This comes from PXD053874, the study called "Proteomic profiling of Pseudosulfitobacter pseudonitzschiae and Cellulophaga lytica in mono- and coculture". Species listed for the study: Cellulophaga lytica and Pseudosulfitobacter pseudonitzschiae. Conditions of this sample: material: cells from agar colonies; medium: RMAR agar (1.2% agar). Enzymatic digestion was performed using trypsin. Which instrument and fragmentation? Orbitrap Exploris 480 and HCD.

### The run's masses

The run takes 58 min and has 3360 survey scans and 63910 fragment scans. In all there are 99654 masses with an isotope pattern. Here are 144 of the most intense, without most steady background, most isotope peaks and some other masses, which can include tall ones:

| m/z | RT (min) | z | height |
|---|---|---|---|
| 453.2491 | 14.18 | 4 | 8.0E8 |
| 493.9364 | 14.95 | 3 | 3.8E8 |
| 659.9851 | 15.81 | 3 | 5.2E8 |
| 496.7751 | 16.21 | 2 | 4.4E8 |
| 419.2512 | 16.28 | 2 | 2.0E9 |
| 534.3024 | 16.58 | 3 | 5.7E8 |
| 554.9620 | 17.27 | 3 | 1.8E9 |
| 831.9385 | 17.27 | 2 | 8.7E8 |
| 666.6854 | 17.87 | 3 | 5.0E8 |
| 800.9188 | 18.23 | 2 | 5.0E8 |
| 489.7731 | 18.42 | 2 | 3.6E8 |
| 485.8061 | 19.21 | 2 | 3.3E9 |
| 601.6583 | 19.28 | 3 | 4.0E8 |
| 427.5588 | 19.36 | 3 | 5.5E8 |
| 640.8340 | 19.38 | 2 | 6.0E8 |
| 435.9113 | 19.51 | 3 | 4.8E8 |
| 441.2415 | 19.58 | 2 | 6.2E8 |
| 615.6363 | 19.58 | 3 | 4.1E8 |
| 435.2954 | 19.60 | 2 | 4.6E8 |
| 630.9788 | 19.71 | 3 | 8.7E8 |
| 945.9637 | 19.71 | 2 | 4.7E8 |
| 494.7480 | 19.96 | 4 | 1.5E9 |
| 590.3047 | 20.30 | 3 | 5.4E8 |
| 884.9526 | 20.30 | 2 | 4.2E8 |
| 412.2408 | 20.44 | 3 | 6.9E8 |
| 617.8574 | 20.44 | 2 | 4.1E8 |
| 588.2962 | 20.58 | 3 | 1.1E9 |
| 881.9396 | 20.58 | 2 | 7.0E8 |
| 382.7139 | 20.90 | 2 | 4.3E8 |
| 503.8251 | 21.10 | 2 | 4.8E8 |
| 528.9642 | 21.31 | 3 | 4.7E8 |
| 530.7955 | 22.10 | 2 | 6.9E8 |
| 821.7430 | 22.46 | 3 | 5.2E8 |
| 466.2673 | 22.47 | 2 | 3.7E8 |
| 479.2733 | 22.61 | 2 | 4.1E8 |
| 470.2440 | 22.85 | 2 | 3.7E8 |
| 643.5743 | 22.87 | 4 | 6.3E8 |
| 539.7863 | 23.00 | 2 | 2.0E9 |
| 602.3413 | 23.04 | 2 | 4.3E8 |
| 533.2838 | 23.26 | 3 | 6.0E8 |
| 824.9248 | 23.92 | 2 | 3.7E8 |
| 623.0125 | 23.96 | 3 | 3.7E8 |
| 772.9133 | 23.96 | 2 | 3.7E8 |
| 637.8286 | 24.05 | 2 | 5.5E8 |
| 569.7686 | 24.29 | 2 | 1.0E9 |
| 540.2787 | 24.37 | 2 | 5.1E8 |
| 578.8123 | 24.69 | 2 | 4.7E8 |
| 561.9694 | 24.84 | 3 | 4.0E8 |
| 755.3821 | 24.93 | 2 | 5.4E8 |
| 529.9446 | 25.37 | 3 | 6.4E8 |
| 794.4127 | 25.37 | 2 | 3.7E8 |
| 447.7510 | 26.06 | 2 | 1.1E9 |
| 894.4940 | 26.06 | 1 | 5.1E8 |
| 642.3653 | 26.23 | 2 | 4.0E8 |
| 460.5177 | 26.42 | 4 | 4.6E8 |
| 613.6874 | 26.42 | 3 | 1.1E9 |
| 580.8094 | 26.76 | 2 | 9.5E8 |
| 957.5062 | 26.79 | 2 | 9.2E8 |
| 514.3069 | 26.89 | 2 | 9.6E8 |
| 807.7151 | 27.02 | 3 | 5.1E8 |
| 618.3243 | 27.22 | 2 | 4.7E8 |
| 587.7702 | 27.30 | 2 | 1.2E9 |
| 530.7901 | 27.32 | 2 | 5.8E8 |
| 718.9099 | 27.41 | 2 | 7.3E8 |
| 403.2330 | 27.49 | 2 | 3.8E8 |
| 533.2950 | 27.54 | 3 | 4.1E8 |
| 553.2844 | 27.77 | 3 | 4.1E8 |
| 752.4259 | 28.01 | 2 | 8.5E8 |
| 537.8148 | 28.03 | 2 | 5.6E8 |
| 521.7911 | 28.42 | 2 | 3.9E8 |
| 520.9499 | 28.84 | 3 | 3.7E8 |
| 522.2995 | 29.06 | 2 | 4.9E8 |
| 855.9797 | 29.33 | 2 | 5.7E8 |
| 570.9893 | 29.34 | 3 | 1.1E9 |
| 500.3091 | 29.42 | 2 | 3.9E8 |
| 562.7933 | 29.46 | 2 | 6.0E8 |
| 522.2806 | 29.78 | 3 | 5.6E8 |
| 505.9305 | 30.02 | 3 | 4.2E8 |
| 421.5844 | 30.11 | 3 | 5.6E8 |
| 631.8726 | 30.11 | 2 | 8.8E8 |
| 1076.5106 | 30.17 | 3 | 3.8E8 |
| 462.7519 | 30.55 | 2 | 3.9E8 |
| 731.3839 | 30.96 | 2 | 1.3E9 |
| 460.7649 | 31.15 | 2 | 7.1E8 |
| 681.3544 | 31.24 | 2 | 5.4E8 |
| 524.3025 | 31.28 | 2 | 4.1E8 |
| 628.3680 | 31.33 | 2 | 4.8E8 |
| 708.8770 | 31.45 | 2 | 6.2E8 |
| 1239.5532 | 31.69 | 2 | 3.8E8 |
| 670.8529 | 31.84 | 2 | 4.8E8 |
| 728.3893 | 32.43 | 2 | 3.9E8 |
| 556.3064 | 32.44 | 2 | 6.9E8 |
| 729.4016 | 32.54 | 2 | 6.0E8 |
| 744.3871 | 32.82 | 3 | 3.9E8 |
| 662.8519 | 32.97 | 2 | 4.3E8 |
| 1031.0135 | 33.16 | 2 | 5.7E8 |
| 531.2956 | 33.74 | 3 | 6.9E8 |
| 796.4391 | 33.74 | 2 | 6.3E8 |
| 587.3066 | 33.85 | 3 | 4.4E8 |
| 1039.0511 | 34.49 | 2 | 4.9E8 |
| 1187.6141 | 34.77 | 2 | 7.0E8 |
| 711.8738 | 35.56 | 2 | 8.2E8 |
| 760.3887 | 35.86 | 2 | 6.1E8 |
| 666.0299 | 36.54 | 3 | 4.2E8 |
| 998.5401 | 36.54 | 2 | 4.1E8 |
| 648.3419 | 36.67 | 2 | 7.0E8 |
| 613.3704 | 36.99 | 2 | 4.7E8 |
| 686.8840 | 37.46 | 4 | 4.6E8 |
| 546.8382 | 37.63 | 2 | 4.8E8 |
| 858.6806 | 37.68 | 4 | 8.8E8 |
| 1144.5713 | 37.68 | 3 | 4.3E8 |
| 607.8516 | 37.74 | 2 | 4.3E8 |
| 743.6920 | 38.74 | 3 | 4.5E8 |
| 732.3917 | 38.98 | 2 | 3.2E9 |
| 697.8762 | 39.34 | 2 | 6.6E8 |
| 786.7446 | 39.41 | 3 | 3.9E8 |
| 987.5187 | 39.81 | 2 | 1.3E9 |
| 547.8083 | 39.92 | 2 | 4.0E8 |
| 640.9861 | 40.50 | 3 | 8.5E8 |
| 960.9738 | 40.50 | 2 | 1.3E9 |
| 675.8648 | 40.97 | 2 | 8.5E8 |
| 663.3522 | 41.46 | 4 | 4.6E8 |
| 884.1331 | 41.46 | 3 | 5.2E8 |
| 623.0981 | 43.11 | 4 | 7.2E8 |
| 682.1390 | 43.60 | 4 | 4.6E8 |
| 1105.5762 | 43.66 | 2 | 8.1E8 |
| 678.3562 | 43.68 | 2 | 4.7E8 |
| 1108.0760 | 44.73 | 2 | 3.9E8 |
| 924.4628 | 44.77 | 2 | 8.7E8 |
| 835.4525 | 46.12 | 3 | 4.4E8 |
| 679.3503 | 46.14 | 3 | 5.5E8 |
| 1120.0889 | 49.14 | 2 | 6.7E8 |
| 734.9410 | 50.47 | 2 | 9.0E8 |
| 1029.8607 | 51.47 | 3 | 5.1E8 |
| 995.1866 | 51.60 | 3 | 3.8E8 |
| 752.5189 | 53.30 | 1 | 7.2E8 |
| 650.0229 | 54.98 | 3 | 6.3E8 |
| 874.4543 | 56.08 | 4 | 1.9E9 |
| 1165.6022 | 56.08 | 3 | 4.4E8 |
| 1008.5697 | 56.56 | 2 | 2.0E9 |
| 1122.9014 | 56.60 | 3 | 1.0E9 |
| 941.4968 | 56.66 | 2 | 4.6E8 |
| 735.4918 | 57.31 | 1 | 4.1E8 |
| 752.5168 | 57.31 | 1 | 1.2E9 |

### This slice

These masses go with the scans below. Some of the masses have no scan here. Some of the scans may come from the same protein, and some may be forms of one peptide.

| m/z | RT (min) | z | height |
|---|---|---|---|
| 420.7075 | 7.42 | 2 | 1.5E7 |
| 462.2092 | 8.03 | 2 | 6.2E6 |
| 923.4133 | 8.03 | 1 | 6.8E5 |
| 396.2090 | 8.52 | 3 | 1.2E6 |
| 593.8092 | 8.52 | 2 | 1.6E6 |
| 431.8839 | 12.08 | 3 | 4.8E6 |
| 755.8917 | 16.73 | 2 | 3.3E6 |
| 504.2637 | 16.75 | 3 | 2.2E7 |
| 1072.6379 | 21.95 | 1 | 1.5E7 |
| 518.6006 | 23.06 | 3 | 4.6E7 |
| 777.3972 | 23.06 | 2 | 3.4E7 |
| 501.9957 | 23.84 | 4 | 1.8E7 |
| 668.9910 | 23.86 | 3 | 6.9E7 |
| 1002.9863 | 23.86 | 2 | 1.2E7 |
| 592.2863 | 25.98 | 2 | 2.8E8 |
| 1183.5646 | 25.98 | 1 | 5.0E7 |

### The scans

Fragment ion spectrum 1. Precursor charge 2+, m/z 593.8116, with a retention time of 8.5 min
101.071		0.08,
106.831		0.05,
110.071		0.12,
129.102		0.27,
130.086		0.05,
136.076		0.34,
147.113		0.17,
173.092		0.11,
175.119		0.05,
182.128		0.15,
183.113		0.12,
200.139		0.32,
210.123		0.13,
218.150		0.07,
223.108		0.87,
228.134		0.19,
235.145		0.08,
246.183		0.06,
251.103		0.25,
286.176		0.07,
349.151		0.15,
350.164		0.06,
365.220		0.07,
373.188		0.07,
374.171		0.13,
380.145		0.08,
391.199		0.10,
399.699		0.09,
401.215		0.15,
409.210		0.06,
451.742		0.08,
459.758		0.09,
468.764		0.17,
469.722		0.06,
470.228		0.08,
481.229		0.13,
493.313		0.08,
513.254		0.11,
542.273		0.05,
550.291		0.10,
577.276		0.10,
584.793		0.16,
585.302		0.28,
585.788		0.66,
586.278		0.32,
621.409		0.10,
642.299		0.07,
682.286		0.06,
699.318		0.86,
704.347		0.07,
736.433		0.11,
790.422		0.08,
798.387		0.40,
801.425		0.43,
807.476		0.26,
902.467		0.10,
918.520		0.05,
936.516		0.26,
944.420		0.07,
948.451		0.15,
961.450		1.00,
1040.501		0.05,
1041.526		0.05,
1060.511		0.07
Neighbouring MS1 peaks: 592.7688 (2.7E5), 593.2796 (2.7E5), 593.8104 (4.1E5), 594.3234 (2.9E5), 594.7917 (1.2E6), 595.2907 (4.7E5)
Interpreted peaks:
  129.102 y1-H2O
  130.086 y1-NH3
  136.076 Imm-Y
  147.113 y1
  200.139 y2-H2O
  218.150 y2
  223.108 a2
  251.103 b2
  365.220 y3
  380.145 b3
  459.758 y8-H2O++
  468.764 y8++
  493.313 y4
  550.291 y9++
  585.302 prec-NH3++
  621.409 y5
  736.433 y6
  807.476 y7
  936.516 y8
  1040.501 b9
Likeliest peptide: SYEADKKFAK (confidence 0.99)
Source protein: cytochrome-c oxidase (Celly_2050, F0RE97)

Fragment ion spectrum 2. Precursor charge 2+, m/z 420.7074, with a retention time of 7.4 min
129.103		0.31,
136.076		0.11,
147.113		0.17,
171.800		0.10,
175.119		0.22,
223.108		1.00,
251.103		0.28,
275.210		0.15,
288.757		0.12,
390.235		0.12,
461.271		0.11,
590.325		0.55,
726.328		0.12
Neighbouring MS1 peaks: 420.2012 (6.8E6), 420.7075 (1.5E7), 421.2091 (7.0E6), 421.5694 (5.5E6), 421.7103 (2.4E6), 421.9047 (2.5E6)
Compared with scan 1, this peptide measures about 346.21 Da lighter. Shared peaks include that scan's b2 and y1. Shifted by that mass: scan 1's y6 to 390.235 (y3 here), y7 to 461.271 (y4 here).
Interpreted peaks:
  129.103 y1-H2O
  136.076 Imm-Y
  147.113 y1
  223.108 a2
  251.103 b2
  275.210 y2
  390.235 y3
  461.271 y4
Likeliest peptide: SYEADKK (confidence 0.90)
Source protein: cytochrome-c oxidase (Celly_2050, F0RE97)

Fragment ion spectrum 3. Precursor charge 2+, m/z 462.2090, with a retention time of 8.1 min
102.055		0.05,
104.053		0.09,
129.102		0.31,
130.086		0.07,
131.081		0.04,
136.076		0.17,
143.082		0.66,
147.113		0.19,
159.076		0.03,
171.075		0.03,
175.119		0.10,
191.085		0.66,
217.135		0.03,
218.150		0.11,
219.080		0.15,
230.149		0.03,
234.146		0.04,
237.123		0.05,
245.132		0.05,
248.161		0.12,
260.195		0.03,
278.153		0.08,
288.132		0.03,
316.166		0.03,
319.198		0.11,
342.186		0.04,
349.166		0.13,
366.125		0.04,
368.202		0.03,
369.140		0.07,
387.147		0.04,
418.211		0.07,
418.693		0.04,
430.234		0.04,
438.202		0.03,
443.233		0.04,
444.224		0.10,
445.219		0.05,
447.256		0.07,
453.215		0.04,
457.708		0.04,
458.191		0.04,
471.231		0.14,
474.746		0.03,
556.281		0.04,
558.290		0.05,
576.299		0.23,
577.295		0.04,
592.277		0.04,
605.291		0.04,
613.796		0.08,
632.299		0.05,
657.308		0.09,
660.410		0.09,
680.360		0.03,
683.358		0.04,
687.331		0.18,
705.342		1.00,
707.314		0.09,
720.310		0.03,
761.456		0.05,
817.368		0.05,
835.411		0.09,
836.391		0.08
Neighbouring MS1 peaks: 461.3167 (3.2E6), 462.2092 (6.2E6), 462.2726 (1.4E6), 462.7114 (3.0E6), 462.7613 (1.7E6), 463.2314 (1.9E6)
Interpreted peaks:
  102.055 Imm-E
  104.053 Imm-M
  129.102 y1-H2O
  130.086 y1-NH3
  147.113 y1
  191.085 a2
  219.080 b2
  230.149 y2-H2O
  248.161 y2
  319.198 y3
  418.693 y7++
  430.234 y4-NH3
  447.256 y4
  458.191 internal EEQA
  558.290 y5-H2O
  576.299 y5
  687.331 y6-H2O
  705.342 y6
Likeliest peptide: SMEEQATK (confidence 0.90)
Source protein: cytochrome-c oxidase (Celly_2050, F0RE97)

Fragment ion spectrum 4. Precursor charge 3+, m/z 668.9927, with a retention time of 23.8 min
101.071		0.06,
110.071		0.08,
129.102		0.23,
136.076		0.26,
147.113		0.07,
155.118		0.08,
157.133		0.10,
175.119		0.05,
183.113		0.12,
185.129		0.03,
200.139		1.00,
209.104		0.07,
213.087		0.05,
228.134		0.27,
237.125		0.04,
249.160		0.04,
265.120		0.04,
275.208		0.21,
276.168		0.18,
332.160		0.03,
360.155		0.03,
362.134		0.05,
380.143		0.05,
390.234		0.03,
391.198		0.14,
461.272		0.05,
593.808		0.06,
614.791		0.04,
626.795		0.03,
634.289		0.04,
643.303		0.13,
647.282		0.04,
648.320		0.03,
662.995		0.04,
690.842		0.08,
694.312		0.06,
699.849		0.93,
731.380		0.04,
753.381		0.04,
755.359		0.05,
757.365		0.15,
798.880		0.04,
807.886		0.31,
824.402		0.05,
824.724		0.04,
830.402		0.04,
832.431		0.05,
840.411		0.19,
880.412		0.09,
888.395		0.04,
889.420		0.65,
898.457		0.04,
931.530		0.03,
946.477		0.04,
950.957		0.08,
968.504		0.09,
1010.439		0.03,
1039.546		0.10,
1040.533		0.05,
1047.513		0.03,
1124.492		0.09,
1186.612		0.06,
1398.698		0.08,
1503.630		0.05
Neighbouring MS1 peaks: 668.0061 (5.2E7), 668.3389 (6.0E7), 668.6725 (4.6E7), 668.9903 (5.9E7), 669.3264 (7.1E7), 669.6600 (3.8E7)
Compared with scan 2, the neutral mass is about 1164.56 Da heavier. The peaks in common include that scan's y1, y2, y3 and y4.
Interpreted peaks:
  129.102 y1-H2O
  136.076 Imm-Y
  147.113 y1
  200.139 a2
  213.087 internal DP
  228.134 b2
  237.125 internal YT-CO
  265.120 internal YT
  275.208 y2
  360.155 internal PDF
  362.134 internal YTD-H2O
  380.143 internal YTD
  390.234 y3
  391.198 b3
  461.272 y4
  593.808 y10++
  626.795 b11++
  690.842 y12-H2O++
  699.849 y12++
  753.381 y6
  757.365 y13++
  798.880 y14-H2O++
  807.886 y14++
  840.411 y7
  880.412 y15-H2O++
  889.420 y15++
  968.504 y8
  1039.546 y9
  1186.612 y10
  1398.698 y12
Likeliest peptide: NLYTDPDFAKSYEADKK (confidence 0.99)
Source protein: cytochrome-c oxidase (Celly_2050, F0RE97)

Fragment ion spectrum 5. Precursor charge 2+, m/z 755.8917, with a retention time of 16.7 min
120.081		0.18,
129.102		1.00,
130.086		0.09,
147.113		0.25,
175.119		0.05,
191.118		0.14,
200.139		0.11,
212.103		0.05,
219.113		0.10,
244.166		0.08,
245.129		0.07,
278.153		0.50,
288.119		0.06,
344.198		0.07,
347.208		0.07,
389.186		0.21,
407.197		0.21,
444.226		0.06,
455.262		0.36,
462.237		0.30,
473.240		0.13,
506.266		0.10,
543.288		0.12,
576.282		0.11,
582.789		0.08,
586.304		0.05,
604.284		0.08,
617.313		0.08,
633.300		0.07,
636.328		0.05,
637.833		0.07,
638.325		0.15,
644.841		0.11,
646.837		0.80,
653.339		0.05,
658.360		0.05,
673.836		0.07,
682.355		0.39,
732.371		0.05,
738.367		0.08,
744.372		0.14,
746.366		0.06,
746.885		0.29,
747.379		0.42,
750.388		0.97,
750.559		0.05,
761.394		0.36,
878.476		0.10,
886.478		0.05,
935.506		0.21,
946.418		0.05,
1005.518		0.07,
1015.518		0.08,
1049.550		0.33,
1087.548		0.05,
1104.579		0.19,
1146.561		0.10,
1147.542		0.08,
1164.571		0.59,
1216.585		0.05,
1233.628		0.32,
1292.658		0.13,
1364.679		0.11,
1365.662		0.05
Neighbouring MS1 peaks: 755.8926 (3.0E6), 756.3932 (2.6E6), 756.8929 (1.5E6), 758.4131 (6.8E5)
Interpreted peaks:
  120.081 Imm-F
  129.102 y1-H2O
  130.086 y1-NH3
  147.113 y1
  191.118 a2
  200.139 internal AK
  219.113 b2
  245.129 internal PF
  278.153 y2
  344.198 internal PFV
  347.208 b3
  389.186 y3-H2O
  407.197 y3
  444.226 b4-H2O
  462.237 b4
  473.240 internal PFVE
  506.266 y4
  576.282 b5
  582.789 y10++
  604.284 internal PFVEM
  617.313 b11++
  633.300 b6
  637.833 y11-H2O++
  638.325 y11-NH3++
  646.837 y11++
  653.339 y5
  673.836 b12-H2O++
  682.355 y12++
  732.371 y6-H2O
  744.372 b7-NH3
  746.885 prec-H2O++
  747.379 prec-NH3++
  750.388 y6
  761.394 b7
  878.476 y7
  935.506 y8
  1005.518 b9
  1049.550 y9
  1087.548 b10-NH3
  1104.579 b10
  1146.561 y10-H2O
  1147.542 y10-NH3
  1164.571 y10
  1216.585 b11-NH3
  1233.628 b11
  1292.658 y11
  1364.679 b12
Likeliest peptide: FAKDNGKPFVEMK (confidence 0.99)
Source protein: cytochrome-c oxidase (Celly_2050, F0RE97)

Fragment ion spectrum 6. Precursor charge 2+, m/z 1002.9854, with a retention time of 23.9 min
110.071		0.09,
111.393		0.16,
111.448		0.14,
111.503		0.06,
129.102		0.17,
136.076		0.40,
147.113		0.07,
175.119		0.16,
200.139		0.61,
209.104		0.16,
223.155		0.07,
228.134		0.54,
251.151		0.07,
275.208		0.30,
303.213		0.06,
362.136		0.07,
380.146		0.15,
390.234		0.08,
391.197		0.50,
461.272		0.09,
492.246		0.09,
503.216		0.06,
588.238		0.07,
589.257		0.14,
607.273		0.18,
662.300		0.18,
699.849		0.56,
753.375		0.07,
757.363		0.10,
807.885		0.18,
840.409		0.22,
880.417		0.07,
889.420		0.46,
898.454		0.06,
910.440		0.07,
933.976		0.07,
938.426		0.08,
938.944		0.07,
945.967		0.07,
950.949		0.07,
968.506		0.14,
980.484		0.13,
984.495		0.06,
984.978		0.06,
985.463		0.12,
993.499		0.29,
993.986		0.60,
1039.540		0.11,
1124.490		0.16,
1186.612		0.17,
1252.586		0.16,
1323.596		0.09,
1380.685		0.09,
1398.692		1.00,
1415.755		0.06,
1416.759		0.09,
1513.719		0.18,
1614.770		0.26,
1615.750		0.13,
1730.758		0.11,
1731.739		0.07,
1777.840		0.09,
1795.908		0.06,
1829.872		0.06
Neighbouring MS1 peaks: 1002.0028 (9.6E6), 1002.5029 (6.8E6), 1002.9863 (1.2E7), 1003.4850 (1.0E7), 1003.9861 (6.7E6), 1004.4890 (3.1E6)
The same neutral mass as scan 4, at another charge and at about the same time. Recurring here: scan 4's y8, y9, y10, y12, y12++, y13++, y14++ and y15++.
Interpreted peaks:
  129.102 y1-H2O
  136.076 Imm-Y
  147.113 y1
  200.139 a2
  228.134 b2
  275.208 y2
  362.136 internal YTD-H2O
  380.146 internal YTD
  390.234 y3
  391.197 b3
  461.272 y4
  492.246 b4
  589.257 b5-H2O
  607.273 b5
  699.849 y12++
  753.375 y6
  757.363 y13++
  807.885 y14++
  840.409 y7
  880.417 y15-H2O++
  889.420 y15++
  945.967 y16++
  968.506 y8
  1039.540 y9
  1186.612 y10
  1252.586 b11
  1380.685 y12-H2O
  1398.692 y12
  1513.719 y13
  1614.770 y14
  1730.758 b15
  1777.840 y15
Likeliest peptide: NLYTDPDFAKSYEADKK (confidence 0.99)
Source protein: cytochrome-c oxidase (Celly_2050, F0RE97)

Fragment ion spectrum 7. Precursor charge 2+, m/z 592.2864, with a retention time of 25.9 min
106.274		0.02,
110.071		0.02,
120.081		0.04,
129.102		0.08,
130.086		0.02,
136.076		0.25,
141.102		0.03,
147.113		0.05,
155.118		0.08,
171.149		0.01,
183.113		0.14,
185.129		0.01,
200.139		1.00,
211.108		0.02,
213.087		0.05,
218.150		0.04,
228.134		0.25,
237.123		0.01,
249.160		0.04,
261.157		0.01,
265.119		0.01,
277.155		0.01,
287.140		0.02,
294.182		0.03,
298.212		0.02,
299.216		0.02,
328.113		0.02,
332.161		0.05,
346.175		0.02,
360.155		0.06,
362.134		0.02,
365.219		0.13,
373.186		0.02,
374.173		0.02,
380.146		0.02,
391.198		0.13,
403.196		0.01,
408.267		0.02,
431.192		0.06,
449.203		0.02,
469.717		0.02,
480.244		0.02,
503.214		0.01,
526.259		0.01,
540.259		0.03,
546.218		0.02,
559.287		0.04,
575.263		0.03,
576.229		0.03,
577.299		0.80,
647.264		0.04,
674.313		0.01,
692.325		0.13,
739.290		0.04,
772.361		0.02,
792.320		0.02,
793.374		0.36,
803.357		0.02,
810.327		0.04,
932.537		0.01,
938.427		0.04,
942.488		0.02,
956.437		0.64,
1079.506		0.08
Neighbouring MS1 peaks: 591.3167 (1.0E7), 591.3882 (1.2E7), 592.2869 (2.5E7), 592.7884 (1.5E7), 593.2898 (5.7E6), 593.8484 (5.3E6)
Compared with scan 6, the neutral mass is about 821.40 Da lighter. The peaks in common include scan 6's b2, b3 and y1. Shifted by that mass: scan 6's y10 to 365.219 (y3 here), y12 to 577.299 (y5 here), y13 to 692.325 (y6 here), y14 to 793.374 (y7 here), y15 to 956.437 (y8 here).
Interpreted peaks:
  120.081 Imm-F
  129.102 y1-H2O
  130.086 y1-NH3
  136.076 Imm-Y
  147.113 y1
  200.139 a2
  211.108 b2-NH3
  213.087 internal DP
  218.150 y2
  228.134 b2
  237.123 internal YT-CO
  249.160 internal LY-CO
  265.119 internal YT
  277.155 internal LY
  328.113 internal DPD
  360.155 internal PDF
  362.134 internal YTD-H2O
  365.219 y3
  373.186 b3-H2O
  374.173 b3-NH3
  380.146 internal YTD
  391.198 b3
  431.192 internal PDFA
  469.717 y8-H2O++
  480.244 y4
  526.259 y9-H2O++
  559.287 y5-H2O
  577.299 y5
  674.313 y6-H2O
  692.325 y6
  793.374 y7
  938.427 y8-H2O
  956.437 y8
Likeliest peptide: NLYTDPDFAK (confidence 0.99)
Source protein: cytochrome-c oxidase (Celly_2050, F0RE97)

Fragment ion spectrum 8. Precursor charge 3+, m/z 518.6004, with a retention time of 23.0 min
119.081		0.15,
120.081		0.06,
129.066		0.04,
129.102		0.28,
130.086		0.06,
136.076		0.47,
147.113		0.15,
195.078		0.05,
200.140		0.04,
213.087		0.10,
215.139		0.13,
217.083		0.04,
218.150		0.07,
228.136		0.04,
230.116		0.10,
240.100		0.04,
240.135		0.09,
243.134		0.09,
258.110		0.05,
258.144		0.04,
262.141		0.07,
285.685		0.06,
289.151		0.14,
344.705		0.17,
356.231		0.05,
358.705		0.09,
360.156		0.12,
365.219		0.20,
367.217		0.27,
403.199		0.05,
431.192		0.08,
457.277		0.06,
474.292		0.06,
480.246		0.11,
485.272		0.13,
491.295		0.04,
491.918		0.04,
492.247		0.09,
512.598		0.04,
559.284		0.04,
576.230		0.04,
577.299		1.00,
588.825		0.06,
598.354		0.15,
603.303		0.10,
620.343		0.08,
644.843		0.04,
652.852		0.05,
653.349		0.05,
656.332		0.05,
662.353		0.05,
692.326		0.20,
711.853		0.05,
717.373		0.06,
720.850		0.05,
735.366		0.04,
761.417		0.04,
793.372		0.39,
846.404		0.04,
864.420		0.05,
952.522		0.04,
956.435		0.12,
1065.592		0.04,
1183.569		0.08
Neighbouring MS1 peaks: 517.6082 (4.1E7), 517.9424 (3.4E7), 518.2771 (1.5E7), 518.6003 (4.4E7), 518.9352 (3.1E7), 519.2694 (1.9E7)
Against scan 7, the neutral mass is about 370.22 Da heavier. Recurring here: that scan's y1, y2, y3, y4, y5, y6, y7 and y8. Moved by the same mass: scan 7's b2 to 598.354 (b5 here), b3 to 761.417 (b6 here).
Interpreted peaks:
  120.081 Imm-F
  129.102 y1-H2O
  130.086 y1-NH3
  136.076 Imm-Y
  147.113 y1
  200.140 y2-H2O
  213.087 internal DP
  215.139 a2
  217.083 internal TD
  218.150 y2
  228.136 internal NL
  240.135 internal EK-H2O
  243.134 b2
  258.144 internal EK
  289.151 y5++
  356.231 internal KNL
  360.156 internal PDF
  365.219 y3
  431.192 internal PDFA
  457.277 a4
  480.246 y4
  485.272 b4
  492.247 internal NLYT
  512.598 prec-H2O+++
  559.284 y5-H2O
  577.299 y5
  598.354 b5
  656.332 y11++
  692.326 y6
  711.853 y12-H2O++
  720.850 y12++
  761.417 b6
  793.372 y7
  956.435 y8
  1183.569 y10
Likeliest peptide: IEKNLYTDPDFAK (confidence 0.99)
Source protein: cytochrome-c oxidase (Celly_2050, F0RE97)

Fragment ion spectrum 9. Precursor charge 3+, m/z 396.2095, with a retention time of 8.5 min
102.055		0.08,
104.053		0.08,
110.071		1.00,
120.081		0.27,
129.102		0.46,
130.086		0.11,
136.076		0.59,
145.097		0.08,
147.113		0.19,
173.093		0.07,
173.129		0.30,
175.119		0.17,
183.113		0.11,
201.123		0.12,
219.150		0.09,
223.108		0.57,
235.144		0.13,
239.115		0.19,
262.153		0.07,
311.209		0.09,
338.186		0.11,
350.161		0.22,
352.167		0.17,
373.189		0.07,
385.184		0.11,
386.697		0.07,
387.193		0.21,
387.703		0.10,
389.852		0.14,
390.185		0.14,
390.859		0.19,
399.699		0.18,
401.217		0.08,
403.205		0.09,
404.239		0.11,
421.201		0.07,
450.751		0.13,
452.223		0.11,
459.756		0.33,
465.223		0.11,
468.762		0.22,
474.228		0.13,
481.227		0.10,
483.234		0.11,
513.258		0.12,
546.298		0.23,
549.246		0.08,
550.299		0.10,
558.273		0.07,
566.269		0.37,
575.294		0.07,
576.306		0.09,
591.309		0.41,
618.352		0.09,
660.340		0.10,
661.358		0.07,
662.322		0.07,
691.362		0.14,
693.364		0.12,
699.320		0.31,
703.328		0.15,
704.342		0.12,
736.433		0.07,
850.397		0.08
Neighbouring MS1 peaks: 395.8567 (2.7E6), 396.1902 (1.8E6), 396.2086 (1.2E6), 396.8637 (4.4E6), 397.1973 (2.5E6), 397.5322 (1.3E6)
Same neutral mass as scan 1, at another charge and at about the same time. Recurring here: that scan's y1, y6, y8++ and y9++.
Interpreted peaks:
  102.055 Imm-E
  120.081 Imm-F
  129.102 y1-H2O
  130.086 y1-NH3
  136.076 Imm-Y
  147.113 y1
  183.113 y3++
  201.123 y2-NH3
  223.108 a2
  311.209 y5++
  404.239 y7++
  459.756 y8-H2O++
  468.762 y8++
  550.299 y9++
  736.433 y6
Likeliest peptide: SYEADKKFAK (confidence 0.99)
Source protein: cytochrome-c oxidase (Celly_2050, F0RE97)

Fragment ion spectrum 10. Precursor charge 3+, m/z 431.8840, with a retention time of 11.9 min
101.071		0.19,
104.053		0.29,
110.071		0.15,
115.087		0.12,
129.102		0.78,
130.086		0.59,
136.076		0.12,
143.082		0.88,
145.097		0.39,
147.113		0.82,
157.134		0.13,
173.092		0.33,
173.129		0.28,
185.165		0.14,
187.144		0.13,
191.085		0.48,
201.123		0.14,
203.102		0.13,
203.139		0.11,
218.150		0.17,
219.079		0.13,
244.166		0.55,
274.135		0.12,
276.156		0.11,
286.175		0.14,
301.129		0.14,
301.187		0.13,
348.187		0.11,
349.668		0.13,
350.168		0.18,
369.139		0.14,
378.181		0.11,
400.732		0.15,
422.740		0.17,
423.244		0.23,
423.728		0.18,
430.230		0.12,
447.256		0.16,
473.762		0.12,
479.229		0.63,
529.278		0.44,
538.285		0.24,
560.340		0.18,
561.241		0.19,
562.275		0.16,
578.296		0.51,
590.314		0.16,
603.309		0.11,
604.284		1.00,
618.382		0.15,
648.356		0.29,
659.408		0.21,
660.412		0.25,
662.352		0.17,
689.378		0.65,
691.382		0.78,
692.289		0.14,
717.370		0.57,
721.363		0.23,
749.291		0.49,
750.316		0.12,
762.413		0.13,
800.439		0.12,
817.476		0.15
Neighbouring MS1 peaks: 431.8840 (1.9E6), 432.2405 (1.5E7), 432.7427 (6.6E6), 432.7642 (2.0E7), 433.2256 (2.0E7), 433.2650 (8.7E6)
Compared with scan 3, this peptide measures about 370.23 Da heavier. The peaks in common include that scan's b2 and y1. Shifted by that mass: that scan's y2 to 618.382 (y5 here), y4 to 817.476 (y7 here).
Interpreted peaks:
  101.071 Imm-Q
  104.053 Imm-M
  129.102 y1-H2O
  130.086 y1-NH3
  147.113 y1
  191.085 a2
  219.079 b2
  276.156 y2
  301.187 internal ATK
  400.732 y7-NH3++
  473.762 y8++
  529.278 y9-H2O++
  538.285 y9++
  618.382 y5
  817.476 y7
Likeliest peptide: SMEEQATKIEK (confidence 0.99)
Source protein: cytochrome-c oxidase (Celly_2050, F0RE97)
Apparently also in the isolation window: TTVIVGGSK (2+), giving b2 203.102, y4 348.187, y5 447.256, y6 560.340, y7 659.408

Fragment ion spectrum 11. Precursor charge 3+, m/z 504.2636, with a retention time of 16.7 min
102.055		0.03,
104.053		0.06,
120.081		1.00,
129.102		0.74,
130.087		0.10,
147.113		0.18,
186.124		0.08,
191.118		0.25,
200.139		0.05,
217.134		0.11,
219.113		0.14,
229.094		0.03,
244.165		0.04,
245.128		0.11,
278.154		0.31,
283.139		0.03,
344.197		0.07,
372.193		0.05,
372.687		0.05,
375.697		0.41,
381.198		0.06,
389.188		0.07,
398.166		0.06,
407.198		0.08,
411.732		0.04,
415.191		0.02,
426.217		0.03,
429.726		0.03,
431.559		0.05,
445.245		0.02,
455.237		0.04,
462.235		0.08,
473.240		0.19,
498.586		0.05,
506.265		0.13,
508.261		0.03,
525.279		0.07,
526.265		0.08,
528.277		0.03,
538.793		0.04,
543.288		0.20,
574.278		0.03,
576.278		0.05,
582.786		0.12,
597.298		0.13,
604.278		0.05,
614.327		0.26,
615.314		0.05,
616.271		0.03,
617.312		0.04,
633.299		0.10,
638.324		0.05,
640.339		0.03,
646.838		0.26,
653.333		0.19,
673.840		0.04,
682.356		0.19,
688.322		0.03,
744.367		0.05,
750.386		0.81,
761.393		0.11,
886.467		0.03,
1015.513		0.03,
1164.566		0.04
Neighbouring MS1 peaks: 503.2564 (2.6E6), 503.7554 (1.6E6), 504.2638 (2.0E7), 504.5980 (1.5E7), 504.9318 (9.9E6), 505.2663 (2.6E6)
Same neutral mass as scan 5, in a different charge state and at about the same time. Shared peaks include that scan's y3, y4, y5, y6, y10, y10++, y11++ and y12++.
Interpreted peaks:
  102.055 Imm-E
  104.053 Imm-M
  120.081 Imm-F
  129.102 y1-H2O
  130.087 y1-NH3
  147.113 y1
  186.124 internal GK
  191.118 a2
  200.139 internal AK
  217.134 internal PF-CO
  219.113 b2
  245.128 internal PF
  278.154 y2
  344.197 internal PFV
  372.193 b7-H2O++
  372.687 b7-NH3++
  375.697 y6++
  381.198 b7++
  389.188 y3-H2O
  407.198 y3
  415.191 internal KDNG
  429.726 b8++
  431.559 y11+++
  455.237 y12+++
  462.235 b4
  473.240 internal PFVE
  498.586 prec-NH3+++
  506.265 y4
  525.279 y9++
  574.278 y10-NH3++
  576.278 b5
  582.786 y10++
  604.278 internal PFVEM
  616.271 b6-NH3
  617.312 b11++
  633.299 b6
  638.324 y11-NH3++
  646.838 y11++
  653.333 y5
  682.356 y12++
  744.367 b7-NH3
  750.386 y6
  761.393 b7
  1164.566 y10
Likeliest peptide: FAKDNGKPFVEMK (confidence 0.99)
Source protein: cytochrome-c oxidase (Celly_2050, F0RE97)

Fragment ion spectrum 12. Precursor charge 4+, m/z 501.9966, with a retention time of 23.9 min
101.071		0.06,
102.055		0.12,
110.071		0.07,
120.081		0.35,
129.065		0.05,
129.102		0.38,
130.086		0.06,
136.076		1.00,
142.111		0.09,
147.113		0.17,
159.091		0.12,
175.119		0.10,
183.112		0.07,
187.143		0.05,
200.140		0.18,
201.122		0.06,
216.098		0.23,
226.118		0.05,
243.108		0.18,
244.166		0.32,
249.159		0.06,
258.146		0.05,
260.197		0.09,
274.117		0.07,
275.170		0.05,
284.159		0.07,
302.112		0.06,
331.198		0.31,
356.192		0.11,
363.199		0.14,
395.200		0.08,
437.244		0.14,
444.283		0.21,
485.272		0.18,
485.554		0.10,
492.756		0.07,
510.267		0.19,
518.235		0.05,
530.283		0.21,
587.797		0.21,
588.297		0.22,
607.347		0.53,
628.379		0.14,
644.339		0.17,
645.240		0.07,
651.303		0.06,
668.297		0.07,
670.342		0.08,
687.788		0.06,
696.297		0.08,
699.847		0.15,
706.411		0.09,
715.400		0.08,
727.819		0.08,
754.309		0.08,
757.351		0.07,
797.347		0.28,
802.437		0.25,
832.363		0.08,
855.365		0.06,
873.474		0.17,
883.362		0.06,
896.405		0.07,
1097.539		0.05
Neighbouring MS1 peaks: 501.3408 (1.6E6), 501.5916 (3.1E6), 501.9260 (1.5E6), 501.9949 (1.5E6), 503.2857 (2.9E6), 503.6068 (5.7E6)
Same neutral mass as scan 4, at another charge and at about the same time. The peaks in common include that scan's y1, y12++ and y13++.
Interpreted peaks:
  102.055 Imm-E
  120.081 Imm-F
  129.102 y1-H2O
  130.086 y1-NH3
  136.076 Imm-Y
  147.113 y1
  200.140 a2
  363.199 a3
  699.847 y12++
  757.351 y13++
Likeliest peptide: NLYTDPDFAKSYEADKK (confidence 0.60) or none of these (confidence 0.40)
Source protein: cytochrome-c oxidase (Celly_2050, F0RE97), if the peptide is right

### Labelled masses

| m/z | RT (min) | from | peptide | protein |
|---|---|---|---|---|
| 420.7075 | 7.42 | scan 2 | SYEADKK | cytochrome-c oxidase (F0RE97) |
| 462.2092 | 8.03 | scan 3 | SMEEQATK | cytochrome-c oxidase (F0RE97) |
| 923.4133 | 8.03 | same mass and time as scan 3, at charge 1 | SMEEQATK | cytochrome-c oxidase (F0RE97) |
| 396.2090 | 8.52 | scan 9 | SYEADKKFAK | cytochrome-c oxidase (F0RE97) |
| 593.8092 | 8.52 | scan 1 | SYEADKKFAK | cytochrome-c oxidase (F0RE97) |
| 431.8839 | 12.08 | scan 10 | SMEEQATKIEK | cytochrome-c oxidase (F0RE97) |
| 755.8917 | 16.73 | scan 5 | FAKDNGKPFVEMK | cytochrome-c oxidase (F0RE97) |
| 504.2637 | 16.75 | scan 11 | FAKDNGKPFVEMK | cytochrome-c oxidase (F0RE97) |
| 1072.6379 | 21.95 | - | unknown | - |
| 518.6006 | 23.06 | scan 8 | IEKNLYTDPDFAK | cytochrome-c oxidase (F0RE97) |
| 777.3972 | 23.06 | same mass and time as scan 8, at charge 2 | IEKNLYTDPDFAK | cytochrome-c oxidase (F0RE97) |
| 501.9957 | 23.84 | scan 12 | NLYTDPDFAKSYEADKK (uncertain) | cytochrome-c oxidase (F0RE97), if the peptide is right |
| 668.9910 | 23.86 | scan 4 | NLYTDPDFAKSYEADKK | cytochrome-c oxidase (F0RE97) |
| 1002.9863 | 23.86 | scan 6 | NLYTDPDFAKSYEADKK | cytochrome-c oxidase (F0RE97) |
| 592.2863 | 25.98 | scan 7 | NLYTDPDFAK | cytochrome-c oxidase (F0RE97) |
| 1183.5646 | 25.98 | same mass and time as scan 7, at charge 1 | NLYTDPDFAK | cytochrome-c oxidase (F0RE97) |

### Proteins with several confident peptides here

- Scans 1, 2, 3, 4, 5, 6, 7, 8, 9, 10 and 11: 8 peptides of cytochrome-c oxidase (Celly_2050, F0RE97). These scans cover residues 662-702 of its 732 residues. Scan 12 may belong here too.